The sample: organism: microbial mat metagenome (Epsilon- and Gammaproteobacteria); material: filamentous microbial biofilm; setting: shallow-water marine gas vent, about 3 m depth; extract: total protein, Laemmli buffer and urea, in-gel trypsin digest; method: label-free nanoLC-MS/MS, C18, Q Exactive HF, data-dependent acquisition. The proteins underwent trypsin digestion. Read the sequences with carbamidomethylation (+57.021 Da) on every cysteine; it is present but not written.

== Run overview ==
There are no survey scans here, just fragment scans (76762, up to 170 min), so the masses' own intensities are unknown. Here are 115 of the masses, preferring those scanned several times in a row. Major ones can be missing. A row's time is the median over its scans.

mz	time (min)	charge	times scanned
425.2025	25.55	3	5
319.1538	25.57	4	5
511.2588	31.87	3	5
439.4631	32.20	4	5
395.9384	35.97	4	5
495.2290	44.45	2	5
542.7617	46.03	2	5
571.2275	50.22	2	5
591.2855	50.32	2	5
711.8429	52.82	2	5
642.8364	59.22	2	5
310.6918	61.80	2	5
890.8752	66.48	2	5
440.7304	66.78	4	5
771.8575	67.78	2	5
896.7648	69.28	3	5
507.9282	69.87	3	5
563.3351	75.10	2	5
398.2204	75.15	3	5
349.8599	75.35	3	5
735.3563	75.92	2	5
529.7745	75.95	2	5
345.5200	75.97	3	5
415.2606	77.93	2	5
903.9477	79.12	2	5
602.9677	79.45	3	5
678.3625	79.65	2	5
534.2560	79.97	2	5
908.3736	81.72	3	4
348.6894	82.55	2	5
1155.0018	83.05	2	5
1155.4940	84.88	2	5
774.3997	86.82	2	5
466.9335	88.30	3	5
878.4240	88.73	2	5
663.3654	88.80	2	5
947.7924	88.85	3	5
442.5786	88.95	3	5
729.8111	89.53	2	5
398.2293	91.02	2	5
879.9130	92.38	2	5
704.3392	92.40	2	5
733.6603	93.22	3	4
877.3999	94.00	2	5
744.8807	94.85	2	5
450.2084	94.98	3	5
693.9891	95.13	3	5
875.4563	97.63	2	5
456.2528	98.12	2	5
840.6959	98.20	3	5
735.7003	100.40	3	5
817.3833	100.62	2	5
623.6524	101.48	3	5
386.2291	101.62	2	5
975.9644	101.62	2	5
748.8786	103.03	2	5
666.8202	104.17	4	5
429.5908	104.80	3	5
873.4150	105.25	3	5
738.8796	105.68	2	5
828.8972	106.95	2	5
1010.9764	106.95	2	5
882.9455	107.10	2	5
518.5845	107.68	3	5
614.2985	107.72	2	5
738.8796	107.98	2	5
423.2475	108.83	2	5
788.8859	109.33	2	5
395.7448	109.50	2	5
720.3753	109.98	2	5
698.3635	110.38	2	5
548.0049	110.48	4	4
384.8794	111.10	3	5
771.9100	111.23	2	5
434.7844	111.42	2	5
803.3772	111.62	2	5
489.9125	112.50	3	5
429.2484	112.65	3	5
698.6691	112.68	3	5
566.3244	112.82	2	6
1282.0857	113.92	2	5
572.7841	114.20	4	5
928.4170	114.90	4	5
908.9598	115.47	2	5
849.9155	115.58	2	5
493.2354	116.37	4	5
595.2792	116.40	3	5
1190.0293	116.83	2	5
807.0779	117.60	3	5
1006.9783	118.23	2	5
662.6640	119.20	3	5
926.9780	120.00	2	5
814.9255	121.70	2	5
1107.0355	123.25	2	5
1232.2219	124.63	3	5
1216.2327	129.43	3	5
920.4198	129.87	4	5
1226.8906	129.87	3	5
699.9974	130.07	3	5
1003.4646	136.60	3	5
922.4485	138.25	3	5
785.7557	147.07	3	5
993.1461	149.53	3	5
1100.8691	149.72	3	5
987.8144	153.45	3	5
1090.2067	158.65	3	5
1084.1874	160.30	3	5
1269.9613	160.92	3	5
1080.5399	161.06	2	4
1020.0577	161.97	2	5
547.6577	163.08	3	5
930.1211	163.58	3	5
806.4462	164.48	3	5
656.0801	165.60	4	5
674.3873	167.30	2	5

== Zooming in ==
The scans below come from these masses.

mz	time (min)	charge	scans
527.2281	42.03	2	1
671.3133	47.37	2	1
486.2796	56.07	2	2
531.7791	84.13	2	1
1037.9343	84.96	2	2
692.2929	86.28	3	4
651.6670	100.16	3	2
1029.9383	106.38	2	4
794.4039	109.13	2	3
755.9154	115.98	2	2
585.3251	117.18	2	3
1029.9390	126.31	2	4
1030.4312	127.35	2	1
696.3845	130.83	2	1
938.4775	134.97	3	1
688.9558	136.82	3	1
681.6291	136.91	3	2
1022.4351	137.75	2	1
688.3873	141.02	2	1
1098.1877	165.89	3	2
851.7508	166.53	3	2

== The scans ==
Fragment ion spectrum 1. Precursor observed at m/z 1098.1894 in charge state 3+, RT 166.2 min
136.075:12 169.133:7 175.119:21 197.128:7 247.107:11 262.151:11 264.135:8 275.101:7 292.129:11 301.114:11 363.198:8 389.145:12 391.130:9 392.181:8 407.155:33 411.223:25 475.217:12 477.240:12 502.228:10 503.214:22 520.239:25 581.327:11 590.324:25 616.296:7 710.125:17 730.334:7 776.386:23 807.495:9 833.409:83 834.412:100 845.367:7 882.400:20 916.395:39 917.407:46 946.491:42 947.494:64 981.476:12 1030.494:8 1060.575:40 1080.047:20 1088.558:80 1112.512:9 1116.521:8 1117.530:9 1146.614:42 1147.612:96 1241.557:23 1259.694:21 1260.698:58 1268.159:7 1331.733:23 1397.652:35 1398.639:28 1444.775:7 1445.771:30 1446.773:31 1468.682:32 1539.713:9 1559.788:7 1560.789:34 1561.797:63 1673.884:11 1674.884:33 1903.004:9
Possible identities: unknown

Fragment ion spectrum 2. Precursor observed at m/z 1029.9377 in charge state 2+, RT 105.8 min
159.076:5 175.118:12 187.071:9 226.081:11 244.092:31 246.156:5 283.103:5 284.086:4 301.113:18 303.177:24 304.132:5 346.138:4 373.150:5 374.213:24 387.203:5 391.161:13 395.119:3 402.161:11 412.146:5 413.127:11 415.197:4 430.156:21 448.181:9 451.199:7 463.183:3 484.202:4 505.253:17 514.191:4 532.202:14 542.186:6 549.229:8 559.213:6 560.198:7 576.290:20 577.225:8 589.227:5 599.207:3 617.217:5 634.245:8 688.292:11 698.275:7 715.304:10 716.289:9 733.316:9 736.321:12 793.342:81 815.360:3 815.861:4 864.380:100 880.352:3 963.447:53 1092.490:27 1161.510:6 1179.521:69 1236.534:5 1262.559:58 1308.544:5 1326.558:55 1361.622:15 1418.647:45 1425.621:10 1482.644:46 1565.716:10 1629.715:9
Possible identities: {"GENEFGVM[Oxidation]SEVAGCAMAGAR": "secure"}
Fragment assignments: y1+ (175.118), y2+ (246.156), y3+ (303.177), y4+ (374.213), y5+ (505.253), y6+ (576.290), y7+ (736.321), y8+ (793.342), y9+ (864.380), y10+ (963.447), y11+ (1092.490), y12+ (1179.521), y13+ (1326.558), y14+ (1425.621), y15+ (1482.644), y16+ (1629.715), y16++ (815.360), b2+ (187.071), b3+ (301.113), b4+ (430.156), b5+ (577.225), b6+ (634.245), b7+ (733.316), b8+ (880.352), y12-H2O+ (1161.510), y13-CH4SO+ (1262.559), y13-H2O+ (1308.544), y14-CH4SO+ (1361.622), y15-CH4SO+ (1418.647), y16-CH4SO+ (1565.716), b3-H2O+ (283.103), b3-NH3+ (284.086), b4-H2O+ (412.146), b4-NH3+ (413.127), b5-H2O+ (559.213), b5-NH3+ (560.198), b6-NH3+ (617.217), b7-H2O+ (715.304), b7-NH3+ (716.289), a2+ (159.076), a4+ (402.161), a5+ (549.229), int. EN-H2O (226.081), int. EN (244.092), int. GVM[Oxidation] (304.132), int. NEF-H2O (373.150), int. NEF (391.161), int. NEFG (448.181), int. FGVM[Oxidation] (451.199), int. VM[Oxidation]SE (463.183), y16++ iso1 (815.861)

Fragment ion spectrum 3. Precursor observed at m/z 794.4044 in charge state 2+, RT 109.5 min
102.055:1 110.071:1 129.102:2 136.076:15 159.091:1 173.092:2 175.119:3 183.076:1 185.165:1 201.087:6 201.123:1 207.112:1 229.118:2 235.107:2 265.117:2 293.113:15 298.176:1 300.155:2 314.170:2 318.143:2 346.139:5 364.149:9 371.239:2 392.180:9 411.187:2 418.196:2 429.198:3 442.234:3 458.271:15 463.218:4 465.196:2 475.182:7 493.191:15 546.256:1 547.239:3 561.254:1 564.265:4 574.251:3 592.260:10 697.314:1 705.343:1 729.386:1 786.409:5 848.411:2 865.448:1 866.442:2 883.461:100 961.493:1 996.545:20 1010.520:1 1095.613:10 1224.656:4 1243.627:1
Possible identities: {"EAYEVIPGGVDSPVR": "secure"}
Fragment assignments: y1+ (175.119), y3+ (371.239), y4+ (458.271), y7+ (729.386), y8+ (786.409), y9+ (883.461), y9++ (442.234), y10+ (996.545), y11+ (1095.613), y12+ (1224.656), b2+ (201.087), b3+ (364.149), b4+ (493.191), b5+ (592.260), b6+ (705.343), y9-H2O+ (865.448), y9-NH3+ (866.442), b2-H2O+ (183.076), b3-H2O+ (346.139), b4-H2O+ (475.182), b5-H2O+ (574.251), a1+ (102.055), a2+ (173.092), a4+ (465.196), a5+ (564.265), int. EV-CO (201.123), int. AY-CO (207.112), int. EV (229.118), int. AY (235.107), int. YE-CO (265.117), int. YE (293.113), int. YEV (392.180), int. AYEV (463.218), Y immonium (136.076)

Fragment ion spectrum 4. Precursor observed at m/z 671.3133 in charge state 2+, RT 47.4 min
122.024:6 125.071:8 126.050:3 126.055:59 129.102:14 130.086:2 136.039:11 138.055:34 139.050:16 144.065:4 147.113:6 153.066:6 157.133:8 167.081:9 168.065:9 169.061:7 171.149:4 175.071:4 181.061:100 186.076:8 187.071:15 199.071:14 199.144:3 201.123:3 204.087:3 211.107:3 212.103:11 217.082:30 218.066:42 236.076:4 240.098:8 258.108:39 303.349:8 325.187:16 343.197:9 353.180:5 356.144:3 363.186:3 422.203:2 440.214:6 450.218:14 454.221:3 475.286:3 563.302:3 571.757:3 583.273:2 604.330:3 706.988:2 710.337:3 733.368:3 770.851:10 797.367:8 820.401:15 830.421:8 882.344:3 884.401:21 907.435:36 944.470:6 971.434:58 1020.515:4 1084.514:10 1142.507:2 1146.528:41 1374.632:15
Possible identities: {"EGAISSSM[Dioxidation]ISAEK": "probable"}
Fragment assignments: y1+ (147.113), y6+ (710.337), y7+ (797.367), y8+ (884.401), y9+ (971.434), y10+ (1084.514), b2+ (187.071), b3+ (258.108), y1-H2O+ (129.102), y1-NH3+ (130.086), b2-H2O+ (169.061), b3-H2O+ (240.098), b4-H2O+ (353.180), b5-H2O+ (440.214)

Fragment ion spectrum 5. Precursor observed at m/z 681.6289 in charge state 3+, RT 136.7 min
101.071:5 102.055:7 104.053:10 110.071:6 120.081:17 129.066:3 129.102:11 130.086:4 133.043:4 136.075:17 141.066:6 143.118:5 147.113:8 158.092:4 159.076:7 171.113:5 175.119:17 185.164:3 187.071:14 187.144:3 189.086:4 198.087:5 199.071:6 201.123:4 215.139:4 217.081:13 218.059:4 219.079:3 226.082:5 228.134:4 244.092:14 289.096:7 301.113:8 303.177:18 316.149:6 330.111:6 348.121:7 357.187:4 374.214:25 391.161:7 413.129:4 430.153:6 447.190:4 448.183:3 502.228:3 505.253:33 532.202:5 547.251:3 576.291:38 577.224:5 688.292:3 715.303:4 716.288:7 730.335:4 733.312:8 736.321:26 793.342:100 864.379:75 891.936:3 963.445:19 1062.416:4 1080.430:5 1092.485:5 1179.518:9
Compared with scan 2, the neutral mass is about 16.00 Da lighter. Recurring here: that scan's y4+, y5+, y6+, y7+, y8+, y9+, y10+ and y11+.
Possible identities: {"GENEFGVMSEVAGCAMAGAR": "secure"}
Fragment assignments: y1+ (175.119), y3+ (303.177), y4+ (374.214), y5+ (505.253), y6+ (576.291), y7+ (736.321), y8+ (793.342), y9+ (864.379), y10+ (963.445), y11+ (1092.485), b2+ (187.071), b3+ (301.113), b4+ (430.153), b5+ (577.224), b7+ (733.312), b10+ (1080.430), y1-NH3+ (158.092), y4-NH3+ (357.187), b4-NH3+ (413.129), b7-H2O+ (715.303), b7-NH3+ (716.288), b10-H2O+ (1062.416), a2+ (159.076), int. AG-CO (101.071), int. AG (129.066), int. VA-CO (143.118), int. VA (171.113), int. SE-CO (189.086), int. SE-H2O (199.071), int. SE (217.081), int. GC (218.059), int. MS (219.079), int. EN-H2O (226.082), int. VAG (228.134), int. EN (244.092), int. AGC (289.096), int. SEV (316.149), int. MSE-H2O (330.111), int. MSE (348.121), int. NEF (391.161), int. VMSE (447.190), int. NEFG (448.183), E immonium (102.055), M immonium (104.053), F immonium (120.081), C(cam) immonium (133.043)

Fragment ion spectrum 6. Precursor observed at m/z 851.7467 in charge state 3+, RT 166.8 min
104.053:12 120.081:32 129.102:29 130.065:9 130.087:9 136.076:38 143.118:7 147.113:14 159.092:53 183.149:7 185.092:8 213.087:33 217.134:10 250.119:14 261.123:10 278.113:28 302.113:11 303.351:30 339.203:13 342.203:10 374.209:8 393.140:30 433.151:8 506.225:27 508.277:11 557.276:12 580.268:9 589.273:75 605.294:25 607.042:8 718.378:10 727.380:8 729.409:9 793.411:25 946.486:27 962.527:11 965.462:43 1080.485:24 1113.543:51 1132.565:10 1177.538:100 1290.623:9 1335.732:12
Possible identities: {"NYDLVLLDWMLPDGN[Deamidated]GIDM[Oxidation]ITK": "secure"}
Fragment assignments: y1+ (147.113), y4+ (508.277), y7+ (793.411), y9+ (965.462), y10+ (1080.485), y11+ (1177.538), y11++ (589.273), y12+ (1290.623), b2+ (278.113), b3+ (393.140), b4+ (506.225), b5+ (605.294), b6+ (718.378), b8+ (946.486), b9+ (1132.565), y1-H2O+ (129.102), y1-NH3+ (130.087), y7-CH4SO+ (729.409), y11-CH4SO+ (1113.543), y11-CH4SO++ (557.276), y11-H2O++ (580.268), a2+ (250.119), int. PD-CO (185.092), int. PD (213.087), int. DW (302.113), int. LLD (342.203), int. DWM (433.151), M immonium (104.053), Y immonium (136.076), W immonium (159.092)

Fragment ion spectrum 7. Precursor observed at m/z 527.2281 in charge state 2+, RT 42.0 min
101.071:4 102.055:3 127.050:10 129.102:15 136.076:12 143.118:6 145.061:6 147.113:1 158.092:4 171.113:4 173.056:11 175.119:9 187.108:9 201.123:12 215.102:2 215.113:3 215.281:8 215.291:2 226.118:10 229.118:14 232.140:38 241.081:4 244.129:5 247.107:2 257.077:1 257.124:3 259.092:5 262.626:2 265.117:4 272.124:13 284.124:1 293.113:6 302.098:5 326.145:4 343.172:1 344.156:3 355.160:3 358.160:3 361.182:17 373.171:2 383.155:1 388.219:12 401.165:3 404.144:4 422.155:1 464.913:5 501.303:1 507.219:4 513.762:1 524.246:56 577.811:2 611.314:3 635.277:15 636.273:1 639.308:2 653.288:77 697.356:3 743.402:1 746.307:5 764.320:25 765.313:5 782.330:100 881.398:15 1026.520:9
Possible identities: {"GDVEEYEGR": "secure"}
Fragment assignments: y1+ (175.119), y2+ (232.140), y3+ (361.182), y4+ (524.246), y4++ (262.626), y5+ (653.288), y6+ (782.330), y7+ (881.398), b2+ (173.056), b3+ (272.124), b4+ (401.165), y1-NH3+ (158.092), y2-NH3+ (215.113), y3-H2O+ (343.172), y3-NH3+ (344.156), y4-NH3+ (507.219), y5-H2O+ (635.277), y6-H2O+ (764.320), b4-H2O+ (383.155), a2+ (145.061), a3+ (244.129), a4+ (373.171), int. DV-CO (187.108), int. VE-CO (201.123), int. DV (215.102), int. VE (229.118), int. EE-H2O (241.081), int. EE (259.092), int. EY-CO (265.117), int. EY (293.113), int. VEE (358.160), int. EEY-H2O (404.144), int. EEY (422.155), E immonium (102.055), Y immonium (136.076)
Further peaks fit a co-eluting peptide: VAQGAKPGEGGQLPGSK, charge 3, m/z 527.62; its peaks: y1+ (147.113), b2+ (171.113), y4+ (388.219), y5+ (501.303), y8+ (743.402), y11+ (1026.520)

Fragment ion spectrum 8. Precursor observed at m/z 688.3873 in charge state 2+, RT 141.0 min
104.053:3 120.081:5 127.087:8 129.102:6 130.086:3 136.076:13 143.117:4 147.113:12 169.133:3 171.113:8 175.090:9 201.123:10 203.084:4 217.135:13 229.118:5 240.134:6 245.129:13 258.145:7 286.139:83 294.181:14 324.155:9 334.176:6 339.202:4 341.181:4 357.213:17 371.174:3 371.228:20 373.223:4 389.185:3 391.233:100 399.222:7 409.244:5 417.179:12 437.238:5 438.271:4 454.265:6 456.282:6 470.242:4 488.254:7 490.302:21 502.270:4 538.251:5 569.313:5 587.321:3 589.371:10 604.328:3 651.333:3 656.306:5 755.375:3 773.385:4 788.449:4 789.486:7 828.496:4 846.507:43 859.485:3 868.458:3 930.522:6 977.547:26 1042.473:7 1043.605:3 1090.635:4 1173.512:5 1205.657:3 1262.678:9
Possible identities: {"IGDLMGTVVVPFK": "secure"}
Fragment assignments: y1+ (147.113), y2+ (294.181), y3+ (391.233), y4+ (490.302), y5+ (589.371), y7+ (789.486), y8+ (846.507), y9+ (977.547), y10+ (1090.635), y11+ (1205.657), y12+ (1262.678), b2+ (171.113), b3+ (286.139), b4+ (399.222), y1-H2O+ (129.102), y1-NH3+ (130.086), y3-H2O+ (373.223), y8-H2O+ (828.496), b9-H2O+ (868.458), a2+ (143.117), a3+ (258.145), a4+ (371.228), int. TV (201.123), int. PF-CO (217.135), int. DL (229.118), int. PF (245.129), int. GTVV (357.213), int. MGTV (389.185), int. GDLM (417.179), M immonium (104.053), F immonium (120.081)

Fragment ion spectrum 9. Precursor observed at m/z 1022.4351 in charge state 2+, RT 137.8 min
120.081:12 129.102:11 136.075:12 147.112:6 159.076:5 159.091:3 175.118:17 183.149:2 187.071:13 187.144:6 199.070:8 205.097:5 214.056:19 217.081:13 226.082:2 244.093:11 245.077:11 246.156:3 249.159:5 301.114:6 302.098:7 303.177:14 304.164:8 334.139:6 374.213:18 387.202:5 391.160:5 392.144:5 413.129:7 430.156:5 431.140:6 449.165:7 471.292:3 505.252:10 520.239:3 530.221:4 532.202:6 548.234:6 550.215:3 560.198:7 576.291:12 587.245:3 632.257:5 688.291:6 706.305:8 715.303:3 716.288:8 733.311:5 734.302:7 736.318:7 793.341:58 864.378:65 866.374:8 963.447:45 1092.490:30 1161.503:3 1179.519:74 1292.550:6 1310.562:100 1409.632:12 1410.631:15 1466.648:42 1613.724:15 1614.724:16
Against scan 5, the neutral mass is about 0.99 Da heavier. The peaks in common include that scan's y4+, y5+, y6+, y7+, y8+, y9+, y10+ and y11+. Shifted by that mass: scan 5's b3+ to 302.098, b4+ to 431.140, b7+ to 734.302.
Possible identities: {"GEN[Deamidated]EFGVMSEVAGCAMAGAR": "uncertain", "GENEFGVMSEVAGCAMAGAR as its M+1 isotope": "uncertain"}
Either deamidation, or the instrument picked a heavier isotope.
Fragment assignments for the first candidate: y1+ (175.118), y2+ (246.156), y3+ (303.177), y4+ (374.213), y5+ (505.252), y6+ (576.291), y7+ (736.318), y8+ (793.341), y9+ (864.378), y10+ (963.447), y11+ (1092.490), y12+ (1179.519), y13+ (1310.562), y14+ (1409.632), y15+ (1466.648), y16+ (1613.724), b2+ (187.071), b3+ (302.098), b4+ (431.140), b7+ (734.302), y12-H2O+ (1161.503), y13-H2O+ (1292.550), b4-H2O+ (413.129), b5-H2O+ (560.198), b7-H2O+ (716.288), a2+ (159.076), a7+ (706.305), int. SE-H2O (199.070), int. FG (205.097), int. SE (217.081), int. EN[Deamidated] (245.077), int. FGV (304.164), int. EFG (334.139), int. N[Deamidated]EF (392.144), int. N[Deamidated]EFG (449.165), F immonium (120.081), y14+ iso1 (1410.631), y16+ iso1 (1614.724)

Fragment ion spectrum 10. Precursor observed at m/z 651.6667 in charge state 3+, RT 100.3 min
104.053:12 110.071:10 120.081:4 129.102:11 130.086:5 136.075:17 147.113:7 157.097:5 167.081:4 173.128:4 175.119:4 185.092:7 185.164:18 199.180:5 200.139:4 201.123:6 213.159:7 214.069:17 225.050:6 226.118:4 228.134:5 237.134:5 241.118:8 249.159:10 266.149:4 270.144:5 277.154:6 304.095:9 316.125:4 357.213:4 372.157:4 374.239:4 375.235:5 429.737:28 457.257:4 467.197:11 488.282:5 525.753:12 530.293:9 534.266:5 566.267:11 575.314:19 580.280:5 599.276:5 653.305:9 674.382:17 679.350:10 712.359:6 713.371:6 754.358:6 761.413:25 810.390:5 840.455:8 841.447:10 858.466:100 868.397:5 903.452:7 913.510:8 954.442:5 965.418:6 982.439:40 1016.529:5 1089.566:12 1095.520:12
Possible identities: {"GDMIVHTNNLPSVSNNLK": "secure"}
Fragment assignments: y1+ (147.113), y3+ (374.239), y4+ (488.282), y5+ (575.314), y6+ (674.382), y7+ (761.413), y8+ (858.466), y8++ (429.737), b3+ (304.095), b6+ (653.305), b7+ (754.358), b8+ (868.397), b9+ (982.439), b10+ (1095.520), y1-H2O+ (129.102), y1-NH3+ (130.086), y3-NH3+ (357.213), y8-H2O+ (840.455), y8-NH3+ (841.447), b9-NH3+ (965.418), a9+ (954.442), int. PS-CO (157.097), int. PS-H2O (167.081), int. PS (185.092), int. IV-CO (185.164), int. NL-CO (200.139), int. IV (213.159), int. NL (228.134), int. VH (237.134), int. SNN (316.125), int. HTNN (467.197), int. PSVSNN (599.276), M immonium (104.053), H immonium (110.071)

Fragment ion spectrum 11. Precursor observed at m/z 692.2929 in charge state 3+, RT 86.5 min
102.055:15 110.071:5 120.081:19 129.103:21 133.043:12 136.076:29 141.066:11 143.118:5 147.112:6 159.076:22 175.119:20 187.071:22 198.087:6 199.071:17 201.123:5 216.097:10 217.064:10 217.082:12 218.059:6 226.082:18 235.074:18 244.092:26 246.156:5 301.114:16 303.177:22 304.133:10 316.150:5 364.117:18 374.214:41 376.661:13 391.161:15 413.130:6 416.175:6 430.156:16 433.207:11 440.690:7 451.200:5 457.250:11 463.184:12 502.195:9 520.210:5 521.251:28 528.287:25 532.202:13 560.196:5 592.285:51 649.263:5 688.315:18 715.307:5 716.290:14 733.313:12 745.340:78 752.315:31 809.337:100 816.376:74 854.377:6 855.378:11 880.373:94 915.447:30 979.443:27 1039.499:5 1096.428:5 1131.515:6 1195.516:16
Relative to scan 2, the neutral mass is about 16.00 Da heavier. Shared peaks include that scan's b2+, b3+, b4+, b7+, y1+, y2+, y3+ and y4+. Moved by the same mass: scan 2's y5+ to 521.251, y6+ to 592.285, y7+ to 752.315, y8+ to 809.337, y9+ to 880.373.
Possible identities: {"GENEFGVM[Oxidation]SEVAGCAM[Oxidation]AGAR": "secure"}
Fragment assignments: y1+ (175.119), y2+ (246.156), y3+ (303.177), y4+ (374.214), y5+ (521.251), y6+ (592.285), y7+ (752.315), y7++ (376.661), y8+ (809.337), y9+ (880.373), y9++ (440.690), y10+ (979.443), b2+ (187.071), b3+ (301.114), b4+ (430.156), b7+ (733.313), b10+ (1096.428), y5-CH4SO+ (457.250), y6-CH4SO+ (528.287), y7-CH4SO+ (688.315), y8-CH4SO+ (745.340), y9-CH4SO+ (816.376), y10-CH4SO+ (915.447), y12-CH4SO+ (1131.515), b4-NH3+ (413.130), b5-NH3+ (560.196), b7-H2O+ (715.307), b7-NH3+ (716.290), a2+ (159.076), int. SE-H2O (199.071), int. EN-CO (216.097), int. M[Oxidation]S-H2O (217.064), int. SE (217.082), int. GC (218.059), int. EN-H2O (226.082), int. M[Oxidation]S (235.074), int. EN (244.092), int. GVM[Oxidation] (304.133), int. SEV (316.150), int. M[Oxidation]SE (364.117), int. NEF (391.161), int. EFGV (433.207), int. FGVM[Oxidation] (451.200), int. VM[Oxidation]SE (463.184), E immonium (102.055), F immonium (120.081), C(cam) immonium (133.043)

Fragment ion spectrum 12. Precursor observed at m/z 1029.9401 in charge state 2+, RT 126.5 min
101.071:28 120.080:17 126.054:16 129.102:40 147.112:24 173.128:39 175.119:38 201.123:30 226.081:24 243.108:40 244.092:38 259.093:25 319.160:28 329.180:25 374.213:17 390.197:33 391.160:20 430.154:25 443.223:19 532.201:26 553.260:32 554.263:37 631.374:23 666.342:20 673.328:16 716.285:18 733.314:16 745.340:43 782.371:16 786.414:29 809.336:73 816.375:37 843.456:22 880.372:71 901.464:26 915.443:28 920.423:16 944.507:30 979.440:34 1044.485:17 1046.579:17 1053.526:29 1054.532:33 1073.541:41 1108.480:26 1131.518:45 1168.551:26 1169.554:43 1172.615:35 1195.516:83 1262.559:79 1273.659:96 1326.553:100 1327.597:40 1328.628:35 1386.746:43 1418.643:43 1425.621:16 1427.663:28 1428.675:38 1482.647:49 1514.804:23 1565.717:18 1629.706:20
The same precursor as scan 2, but 21 min later. A modification may sit on another residue here, which would move the fragments between the two sites. Shared peaks include that scan's b4+, b7+, y1+, y4+, y13+, y14+, y15+ and y16+.
Possible identities: {"GENEFGVMSEVAGCAM[Oxidation]AGAR": "secure"}
Fragment assignments: y1+ (175.119), y4+ (374.213), y8+ (809.336), y9+ (880.372), y10+ (979.440), y11+ (1108.480), y12+ (1195.516), y13+ (1326.553), y14+ (1425.621), y15+ (1482.647), y16+ (1629.706), b4+ (430.154), b7+ (733.314), y8-CH4SO+ (745.340), y9-CH4SO+ (816.375), y10-CH4SO+ (915.443), y11-CH4SO+ (1044.485), y12-CH4SO+ (1131.518), y13-CH4SO+ (1262.559), y15-CH4SO+ (1418.643), y16-CH4SO+ (1565.717), b7-NH3+ (716.285), int. NEF (391.160), F immonium (120.080)

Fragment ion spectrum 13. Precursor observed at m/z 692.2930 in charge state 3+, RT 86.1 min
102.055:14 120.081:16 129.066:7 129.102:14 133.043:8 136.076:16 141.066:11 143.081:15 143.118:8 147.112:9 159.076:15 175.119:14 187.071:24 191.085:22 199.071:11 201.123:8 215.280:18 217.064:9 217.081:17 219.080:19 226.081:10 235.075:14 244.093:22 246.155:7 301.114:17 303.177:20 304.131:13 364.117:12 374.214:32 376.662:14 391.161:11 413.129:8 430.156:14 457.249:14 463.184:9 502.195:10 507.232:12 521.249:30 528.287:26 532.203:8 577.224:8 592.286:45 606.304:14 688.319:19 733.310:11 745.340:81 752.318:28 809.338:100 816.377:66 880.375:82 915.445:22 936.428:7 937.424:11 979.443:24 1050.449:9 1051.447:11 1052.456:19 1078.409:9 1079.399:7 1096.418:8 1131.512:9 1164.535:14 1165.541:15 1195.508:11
The same precursor as scan 11 and at about the same time. Recurring here: scan 11's y4+, y5+, y6+, y7+, y7++, y8+, y9+ and y10+.
Possible identities: {"GENEFGVM[Oxidation]SEVAGCAM[Oxidation]AGAR": "secure"}
Fragment assignments: y1+ (175.119), y2+ (246.155), y3+ (303.177), y4+ (374.214), y5+ (521.249), y6+ (592.286), y7+ (752.318), y7++ (376.662), y8+ (809.338), y9+ (880.375), y10+ (979.443), b2+ (187.071), b3+ (301.114), b4+ (430.156), b5+ (577.224), b7+ (733.310), b10+ (1096.418), y5-CH4SO+ (457.249), y6-CH4SO+ (528.287), y7-CH4SO+ (688.319), y8-CH4SO+ (745.340), y9-CH4SO+ (816.377), y10-CH4SO+ (915.445), y12-CH4SO+ (1131.512), b4-NH3+ (413.129), b10-H2O+ (1078.409), b10-NH3+ (1079.399), a2+ (159.076), int. AG (129.066), int. AM[Oxidation]-CO (191.085), int. SE-H2O (199.071), int. M[Oxidation]S-H2O (217.064), int. SE (217.081), int. AM[Oxidation] (219.080), int. EN-H2O (226.081), int. M[Oxidation]S (235.075), int. EN (244.093), int. GVM[Oxidation] (304.131), int. M[Oxidation]SE (364.117), int. NEF (391.161), int. VM[Oxidation]SE (463.184), E immonium (102.055), F immonium (120.081), C(cam) immonium (133.043)

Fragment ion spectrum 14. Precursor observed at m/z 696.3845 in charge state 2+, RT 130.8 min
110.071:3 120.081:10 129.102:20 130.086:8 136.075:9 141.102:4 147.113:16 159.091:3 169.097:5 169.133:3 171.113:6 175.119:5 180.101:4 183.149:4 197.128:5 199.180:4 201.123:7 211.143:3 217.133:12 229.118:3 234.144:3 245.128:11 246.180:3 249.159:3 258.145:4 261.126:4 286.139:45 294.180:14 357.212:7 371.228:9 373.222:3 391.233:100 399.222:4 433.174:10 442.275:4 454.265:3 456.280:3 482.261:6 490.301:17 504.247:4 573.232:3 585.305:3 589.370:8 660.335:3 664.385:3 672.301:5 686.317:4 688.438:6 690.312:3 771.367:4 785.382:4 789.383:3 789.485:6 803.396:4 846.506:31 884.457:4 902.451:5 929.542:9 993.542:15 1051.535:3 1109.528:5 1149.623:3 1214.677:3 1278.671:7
Against scan 8, the neutral mass is about 15.99 Da heavier. The peaks in common include that scan's b4+, y1+, y2+, y3+, y4+, y5+, y7+ and y8+. Shifted by that mass: that scan's y9+ to 993.542, y12+ to 1278.671.
Possible identities: {"IGDLM[Oxidation]GTVVVPFK": "secure"}
Fragment assignments: y1+ (147.113), y2+ (294.180), y3+ (391.233), y4+ (490.301), y5+ (589.370), y6+ (688.438), y7+ (789.485), y8+ (846.506), y9+ (993.542), y12+ (1278.671), b2+ (171.113), b3+ (286.139), b4+ (399.222), b8+ (803.396), y1-H2O+ (129.102), y1-NH3+ (130.086), y3-H2O+ (373.222), y9-CH4SO+ (929.542), y12-CH4SO+ (1214.677), b5-CH4SO+ (482.261), b7-H2O+ (686.317), b8-H2O+ (785.382), b9-H2O+ (884.457), a3+ (258.145), a4+ (371.228), prec-CH4SO++ (664.385), int. VP-CO (169.133), int. VP (197.128), int. TV (201.123), int. PF-CO (217.133), int. DL (229.118), int. PF (245.128), int. LM[Oxidation] (261.126), int. GTVV (357.212), int. GDLM[Oxidation] (433.174), F immonium (120.081)

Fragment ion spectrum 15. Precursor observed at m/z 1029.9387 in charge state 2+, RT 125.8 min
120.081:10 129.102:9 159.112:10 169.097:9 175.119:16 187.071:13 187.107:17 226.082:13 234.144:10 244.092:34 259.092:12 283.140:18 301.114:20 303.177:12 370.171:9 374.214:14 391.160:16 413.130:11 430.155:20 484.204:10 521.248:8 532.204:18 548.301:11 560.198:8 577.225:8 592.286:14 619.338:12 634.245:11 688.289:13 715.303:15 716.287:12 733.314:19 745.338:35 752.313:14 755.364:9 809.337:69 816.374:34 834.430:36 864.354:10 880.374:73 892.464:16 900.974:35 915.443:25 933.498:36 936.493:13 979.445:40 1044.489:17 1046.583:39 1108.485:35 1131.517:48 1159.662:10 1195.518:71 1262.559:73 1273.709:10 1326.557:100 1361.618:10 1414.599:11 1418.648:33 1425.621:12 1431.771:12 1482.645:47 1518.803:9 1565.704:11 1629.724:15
Same precursor as scan 2, but 20 min later. A modification may sit on another residue here, which would move the fragments between the two sites. Shared peaks include scan 2's b7+, y1+, y3+, y4+, y13+, y14+, y15+ and y16+.
Possible identities: {"GENEFGVMSEVAGCAM[Oxidation]AGAR": "secure"}
Fragment assignments: y1+ (175.119), y3+ (303.177), y4+ (374.214), y5+ (521.248), y6+ (592.286), y7+ (752.313), y8+ (809.337), y9+ (880.374), y10+ (979.445), y11+ (1108.485), y12+ (1195.518), y13+ (1326.557), y14+ (1425.621), y15+ (1482.645), y16+ (1629.724), b2+ (187.071), b3+ (301.114), b4+ (430.155), b5+ (577.225), b6+ (634.245), b7+ (733.314), b8+ (864.354), y8-CH4SO+ (745.338), y9-CH4SO+ (816.374), y10-CH4SO+ (915.443), y11-CH4SO+ (1044.489), y12-CH4SO+ (1131.517), y13-CH4SO+ (1262.559), y14-CH4SO+ (1361.618), y15-CH4SO+ (1418.648), b4-NH3+ (413.130), b5-NH3+ (560.198), b7-H2O+ (715.303), b7-NH3+ (716.287), int. EN-H2O (226.082), int. EN (244.092), int. NEF (391.160), F immonium (120.081)

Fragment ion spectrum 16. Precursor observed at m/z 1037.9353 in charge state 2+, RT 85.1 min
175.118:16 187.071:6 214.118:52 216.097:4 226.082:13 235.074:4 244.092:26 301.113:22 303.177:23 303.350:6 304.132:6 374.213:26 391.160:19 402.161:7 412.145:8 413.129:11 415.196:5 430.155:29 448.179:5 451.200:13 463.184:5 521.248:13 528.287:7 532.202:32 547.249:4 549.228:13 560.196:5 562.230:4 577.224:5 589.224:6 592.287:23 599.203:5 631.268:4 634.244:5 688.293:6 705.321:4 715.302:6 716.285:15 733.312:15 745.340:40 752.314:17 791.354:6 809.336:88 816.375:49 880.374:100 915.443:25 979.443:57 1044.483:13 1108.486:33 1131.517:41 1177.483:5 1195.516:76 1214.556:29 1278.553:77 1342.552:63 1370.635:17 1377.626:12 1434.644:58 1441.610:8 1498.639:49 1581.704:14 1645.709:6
The same neutral mass as scan 11, at another charge. Shared peaks include scan 11's y3+, y4+, y5+, y6+, y7+, y8+, y9+ and y10+.
Possible identities: {"GENEFGVM[Oxidation]SEVAGCAM[Oxidation]AGAR": "secure"}
Fragment assignments: y1+ (175.118), y3+ (303.177), y4+ (374.213), y5+ (521.248), y6+ (592.287), y7+ (752.314), y8+ (809.336), y9+ (880.374), y10+ (979.443), y11+ (1108.486), y13+ (1342.552), y14+ (1441.610), y15+ (1498.639), y16+ (1645.709), b2+ (187.071), b3+ (301.113), b4+ (430.155), b5+ (577.224), b6+ (634.244), b7+ (733.312), y6-CH4SO+ (528.287), y8-CH4SO+ (745.340), y9-CH4SO+ (816.375), y10-CH4SO+ (915.443), y11-CH4SO+ (1044.483), y12-CH4SO+ (1131.517), y13-CH4SO+ (1278.553), y14-CH4SO+ (1377.626), y15-CH4SO+ (1434.644), y16-CH4SO+ (1581.704), b4-H2O+ (412.145), b4-NH3+ (413.129), b5-NH3+ (560.196), b7-H2O+ (715.302), b7-NH3+ (716.285), b11-H2O+ (1177.483), a4+ (402.161), a5+ (549.228), a7+ (705.321), int. EN-CO (216.097), int. EN-H2O (226.082), int. M[Oxidation]S (235.074), int. EN (244.092), int. GVM[Oxidation] (304.132), int. NEF (391.160), int. NEFG (448.179), int. FGVM[Oxidation] (451.200), int. VM[Oxidation]SE (463.184)

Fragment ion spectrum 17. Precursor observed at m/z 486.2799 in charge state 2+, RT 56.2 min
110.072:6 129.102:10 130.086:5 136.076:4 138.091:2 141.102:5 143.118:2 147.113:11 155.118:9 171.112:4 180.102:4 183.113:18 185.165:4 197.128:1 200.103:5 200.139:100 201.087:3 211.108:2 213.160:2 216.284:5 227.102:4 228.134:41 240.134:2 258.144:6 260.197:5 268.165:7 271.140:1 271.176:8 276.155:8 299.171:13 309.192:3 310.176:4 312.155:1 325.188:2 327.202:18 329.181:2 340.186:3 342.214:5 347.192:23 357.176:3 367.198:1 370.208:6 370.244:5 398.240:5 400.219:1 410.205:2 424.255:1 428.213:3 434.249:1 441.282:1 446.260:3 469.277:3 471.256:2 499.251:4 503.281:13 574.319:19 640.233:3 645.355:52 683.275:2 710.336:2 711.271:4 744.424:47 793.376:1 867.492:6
Possible identities: {"NLVAAGVAEK": "secure"}
Fragment assignments: y1+ (147.113), y2+ (276.155), y3+ (347.192), y4+ (446.260), y5+ (503.281), y6+ (574.319), y7+ (645.355), y8+ (744.424), b2+ (228.134), b3+ (327.202), b4+ (398.240), b5+ (469.277), y1-H2O+ (129.102), y1-NH3+ (130.086), y2-H2O+ (258.144), y3-H2O+ (329.181), b2-NH3+ (211.108), b3-H2O+ (309.192), b3-NH3+ (310.176), a2+ (200.139), a4+ (370.244), a5+ (441.282), int. VA-CO (143.118), int. VA (171.112), int. LV-CO (185.165), int. AAG (200.103), int. AE (201.087), int. LV (213.160), int. VAAG (299.171), int. GVAE (357.176)

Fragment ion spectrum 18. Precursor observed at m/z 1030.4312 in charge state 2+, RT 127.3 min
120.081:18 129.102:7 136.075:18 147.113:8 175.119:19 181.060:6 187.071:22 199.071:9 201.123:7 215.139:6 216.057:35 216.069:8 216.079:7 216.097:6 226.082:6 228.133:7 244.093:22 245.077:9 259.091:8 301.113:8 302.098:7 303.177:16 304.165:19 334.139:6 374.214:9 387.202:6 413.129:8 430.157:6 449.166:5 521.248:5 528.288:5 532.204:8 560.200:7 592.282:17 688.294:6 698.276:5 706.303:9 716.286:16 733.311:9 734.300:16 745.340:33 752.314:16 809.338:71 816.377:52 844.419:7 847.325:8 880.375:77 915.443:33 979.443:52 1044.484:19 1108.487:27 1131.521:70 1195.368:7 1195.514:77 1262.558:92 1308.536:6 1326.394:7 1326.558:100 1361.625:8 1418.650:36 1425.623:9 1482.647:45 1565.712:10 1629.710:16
Compared with scan 12, this peptide measures about 0.98 Da heavier. Shared peaks include that scan's y9+, y10+, y11+, y12+, y13+, y14+, y15+ and y16+. Shifted by that mass: scan 12's b7+ to 734.300.
Possible identities: {"GEN[Deamidated]EFGVMSEVAGCAM[Oxidation]AGAR": "probable"}
Fragment assignments: y1+ (175.119), y3+ (303.177), y4+ (374.214), y5+ (521.248), y6+ (592.282), y7+ (752.314), y8+ (809.338), y9+ (880.375), y10+ (979.443), y11+ (1108.487), y12+ (1195.514), y13+ (1326.558), y14+ (1425.623), y15+ (1482.647), y16+ (1629.710), b2+ (187.071), b3+ (302.098), b7+ (734.300), b13+ (1308.536), y6-CH4SO+ (528.288), y8-CH4SO+ (745.340), y9-CH4SO+ (816.377), y10-CH4SO+ (915.443), y11-CH4SO+ (1044.484), y12-CH4SO+ (1131.521), y13-CH4SO+ (1262.558), y14-CH4SO+ (1361.625), y15-CH4SO+ (1418.650), y15-NH3++ (733.311), y16-CH4SO+ (1565.712), b4-H2O+ (413.129), b5-H2O+ (560.200), b7-H2O+ (716.286), b8-H2O+ (847.325), a7+ (706.303), int. VAG (228.133), int. EN[Deamidated] (245.077), int. FGV (304.165), int. EFG (334.139), int. N[Deamidated]EFG (449.166), F immonium (120.081)

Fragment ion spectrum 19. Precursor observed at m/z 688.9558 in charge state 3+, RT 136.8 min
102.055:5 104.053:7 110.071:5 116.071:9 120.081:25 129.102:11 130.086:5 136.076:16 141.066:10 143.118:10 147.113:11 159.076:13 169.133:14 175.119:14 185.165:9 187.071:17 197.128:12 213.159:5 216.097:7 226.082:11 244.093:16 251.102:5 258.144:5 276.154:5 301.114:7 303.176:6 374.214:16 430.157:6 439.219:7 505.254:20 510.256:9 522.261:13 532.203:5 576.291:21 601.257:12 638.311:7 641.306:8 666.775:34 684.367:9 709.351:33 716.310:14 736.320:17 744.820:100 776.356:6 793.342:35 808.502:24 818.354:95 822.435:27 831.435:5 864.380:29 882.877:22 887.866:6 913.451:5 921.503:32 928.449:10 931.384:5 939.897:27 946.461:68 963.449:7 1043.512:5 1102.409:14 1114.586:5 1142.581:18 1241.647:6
Against scan 5, the neutral mass is about 21.98 Da heavier. Recurring here: scan 5's y3+, y4+, y5+, y6+, y7+, y8+, y9+ and y10+. Moved by the same mass: that scan's b10+ to 1102.409.
Possible identities: {"GENEFGVMSEVAGCAMAGAR, carrying a sodium ion in place of a proton (+21.982 Da) at an undetermined site": "probable"}
Fragment assignments: y1+ (175.119), y3+ (303.176), y4+ (374.214), y5+ (505.254), y6+ (576.291), y7+ (736.320), y8+ (793.342), y9+ (864.380), y10+ (963.449), y12++ (601.257), y13++ (666.775), y14++ (716.310), y15++ (744.820), y16++ (818.354), y17++ (882.877), y18++ (939.897), b2+ (187.071), b3+ (301.114), b4+ (430.157), b10+ (1102.409), y18-NH3++ (931.384), a2+ (159.076), int. EN-CO (216.097), int. EN-H2O (226.082), int. EN (244.093), int. E[Cation:Na]V (251.102), E immonium (102.055), M immonium (104.053), F immonium (120.081)

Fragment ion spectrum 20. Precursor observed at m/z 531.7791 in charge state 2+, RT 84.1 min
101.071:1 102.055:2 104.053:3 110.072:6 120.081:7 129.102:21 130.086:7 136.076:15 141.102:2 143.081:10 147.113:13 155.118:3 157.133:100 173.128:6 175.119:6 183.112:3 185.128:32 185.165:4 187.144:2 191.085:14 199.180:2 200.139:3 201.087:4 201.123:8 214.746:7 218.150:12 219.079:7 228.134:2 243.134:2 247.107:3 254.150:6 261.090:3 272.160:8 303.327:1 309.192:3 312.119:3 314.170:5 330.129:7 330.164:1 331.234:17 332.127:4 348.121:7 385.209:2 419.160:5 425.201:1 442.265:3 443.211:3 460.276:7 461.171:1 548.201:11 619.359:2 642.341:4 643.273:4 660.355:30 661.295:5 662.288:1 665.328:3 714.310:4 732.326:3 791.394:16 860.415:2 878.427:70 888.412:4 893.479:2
Possible identities: {"ALSMEAELAK": "probable"}
Fragment assignments: y1+ (147.113), y2+ (218.150), y3+ (331.234), y4+ (460.276), y6+ (660.355), y7+ (791.394), y8+ (878.427), b2+ (185.128), b3+ (272.160), b7+ (732.326), y1-H2O+ (129.102), y1-NH3+ (130.086), y2-H2O+ (200.139), y2-NH3+ (201.123), y4-H2O+ (442.265), y6-H2O+ (642.341), y8-H2O+ (860.415), b3-H2O+ (254.150), b7-H2O+ (714.310), a2+ (157.133), int. SM-CO (191.085), int. EA (201.087), int. SM (219.079), int. EL (243.134), int. ME (261.090), int. EAE-H2O (312.119), int. AEL (314.170), int. EAE (330.129), int. MEA (332.127), int. SME (348.121), int. AELA (385.209), int. SMEA (419.160), int. EAEL (443.211), int. MEAE (461.171), E immonium (102.055), M immonium (104.053)

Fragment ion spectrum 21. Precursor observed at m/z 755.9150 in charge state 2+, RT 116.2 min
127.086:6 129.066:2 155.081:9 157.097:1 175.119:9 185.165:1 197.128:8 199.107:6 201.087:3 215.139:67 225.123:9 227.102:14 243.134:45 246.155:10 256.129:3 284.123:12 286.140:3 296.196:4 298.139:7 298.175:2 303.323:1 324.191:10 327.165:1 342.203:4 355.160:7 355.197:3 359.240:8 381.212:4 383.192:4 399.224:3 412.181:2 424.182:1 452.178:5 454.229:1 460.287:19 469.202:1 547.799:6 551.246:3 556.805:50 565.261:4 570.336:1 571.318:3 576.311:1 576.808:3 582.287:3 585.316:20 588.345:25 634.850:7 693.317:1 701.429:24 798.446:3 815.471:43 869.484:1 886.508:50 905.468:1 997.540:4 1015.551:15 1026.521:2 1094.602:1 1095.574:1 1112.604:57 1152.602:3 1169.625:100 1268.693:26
Possible identities: {"EIVGPEANLQTLAR": "secure"}
Fragment assignments: y1+ (175.119), y2+ (246.155), y3+ (359.240), y4+ (460.287), y5+ (588.345), y6+ (701.429), y7+ (815.471), y8+ (886.508), y9+ (1015.551), y10+ (1112.604), y10++ (556.805), y11+ (1169.625), y11++ (585.316), y12+ (1268.693), y12++ (634.850), b2+ (243.134), b3+ (342.203), b4+ (399.224), y5-H2O+ (570.336), y5-NH3+ (571.318), y7-NH3+ (798.446), y8-NH3+ (869.484), y9-H2O+ (997.540), y10-H2O+ (1094.602), y10-NH3+ (1095.574), y10-H2O++ (547.799), y11-H2O++ (576.311), y11-NH3++ (576.808), b2-H2O+ (225.123), b3-H2O+ (324.191), b4-H2O+ (381.212), b9-H2O+ (905.468), a2+ (215.139), int. GP-CO (127.086), int. GP (155.081), int. VG (157.097), int. PE-CO (199.107), int. EA (201.087), int. PE (227.102), int. GPE (284.123), int. PEA (298.139), int. GPEA (355.160), int. VGPE (383.192), int. PEAN (412.181)

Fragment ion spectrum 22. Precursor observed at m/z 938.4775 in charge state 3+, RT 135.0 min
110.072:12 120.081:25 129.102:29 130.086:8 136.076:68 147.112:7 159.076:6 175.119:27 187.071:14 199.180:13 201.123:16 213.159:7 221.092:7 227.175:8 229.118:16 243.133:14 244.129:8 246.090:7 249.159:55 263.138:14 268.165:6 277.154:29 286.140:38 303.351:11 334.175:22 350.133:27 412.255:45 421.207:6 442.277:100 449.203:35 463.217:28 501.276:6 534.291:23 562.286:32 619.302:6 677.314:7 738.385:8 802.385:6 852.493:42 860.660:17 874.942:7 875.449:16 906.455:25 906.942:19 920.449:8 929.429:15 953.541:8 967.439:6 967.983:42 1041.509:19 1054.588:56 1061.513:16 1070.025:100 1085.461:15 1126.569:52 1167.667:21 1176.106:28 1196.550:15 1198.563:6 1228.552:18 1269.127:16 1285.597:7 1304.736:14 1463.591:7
Possible identities: unassigned

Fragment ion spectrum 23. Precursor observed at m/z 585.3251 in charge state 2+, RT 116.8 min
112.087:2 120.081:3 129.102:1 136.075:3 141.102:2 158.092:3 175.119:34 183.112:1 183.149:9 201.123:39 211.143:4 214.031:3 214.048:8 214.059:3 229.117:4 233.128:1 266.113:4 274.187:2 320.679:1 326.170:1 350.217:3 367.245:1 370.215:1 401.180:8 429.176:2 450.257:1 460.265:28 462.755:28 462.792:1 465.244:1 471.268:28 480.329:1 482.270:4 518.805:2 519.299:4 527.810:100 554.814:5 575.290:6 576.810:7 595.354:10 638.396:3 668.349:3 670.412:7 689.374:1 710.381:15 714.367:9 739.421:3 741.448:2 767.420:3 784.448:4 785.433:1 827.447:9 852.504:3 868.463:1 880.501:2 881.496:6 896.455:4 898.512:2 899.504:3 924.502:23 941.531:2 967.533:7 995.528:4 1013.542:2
Possible identities: {"DIPIRDWVR": "secure"}
Fragment assignments: y1+ (175.119), y2+ (274.187), y3+ (460.265), y4+ (575.290), y7+ (941.531), y7++ (471.268), y8++ (527.810), b2+ (229.117), b3+ (326.170), b5+ (595.354), b6+ (710.381), b7+ (896.455), b8+ (995.528), y1-NH3+ (158.092), y5-NH3+ (714.367), y6-NH3+ (827.447), y7-NH3+ (924.502), y7-NH3++ (462.755), y8-H2O++ (518.805), y8-NH3++ (519.299), a2+ (201.123), a7+ (868.463), a8+ (967.533), prec-NH3++ (576.810), int. IP-CO (183.149), int. IP (211.143), int. PIR (367.245), int. DWV (401.180), int. IPIR (480.329), int. PIRD (482.270), int. PIRDW (668.349), int. PIRDWV (767.420), R-NH3 immonium (112.087)

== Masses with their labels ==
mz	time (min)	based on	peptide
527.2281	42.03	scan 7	GDVEEYEGR
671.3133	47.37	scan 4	EGAISSSM[Dioxidation]ISAEK
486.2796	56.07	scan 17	NLVAAGVAEK
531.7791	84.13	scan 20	ALSMEAELAK
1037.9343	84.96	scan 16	GENEFGVM[Oxidation]SEVAGCAM[Oxidation]AGAR
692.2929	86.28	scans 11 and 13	GENEFGVM[Oxidation]SEVAGCAM[Oxidation]AGAR
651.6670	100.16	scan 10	GDMIVHTNNLPSVSNNLK
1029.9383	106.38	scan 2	GENEFGVM[Oxidation]SEVAGCAMAGAR
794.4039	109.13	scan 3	EAYEVIPGGVDSPVR
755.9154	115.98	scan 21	EIVGPEANLQTLAR
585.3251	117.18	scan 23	DIPIRDWVR
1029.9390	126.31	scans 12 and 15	GENEFGVMSEVAGCAM[Oxidation]AGAR
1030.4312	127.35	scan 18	GEN[Deamidated]EFGVMSEVAGCAM[Oxidation]AGAR
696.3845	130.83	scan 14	IGDLM[Oxidation]GTVVVPFK
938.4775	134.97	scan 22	unlabelled
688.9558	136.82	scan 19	GENEFGVMSEVAGCAMAGAR, carrying a sodium ion in place of a proton (+21.982 Da) at an undetermined site
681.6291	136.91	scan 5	GENEFGVMSEVAGCAMAGAR
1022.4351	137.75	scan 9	GEN[Deamidated]EFGVMSEVAGCAMAGAR (uncertain)
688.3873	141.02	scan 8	IGDLMGTVVVPFK
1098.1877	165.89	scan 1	unlabelled
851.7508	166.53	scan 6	NYDLVLLDWMLPDGN[Deamidated]GIDM[Oxidation]ITK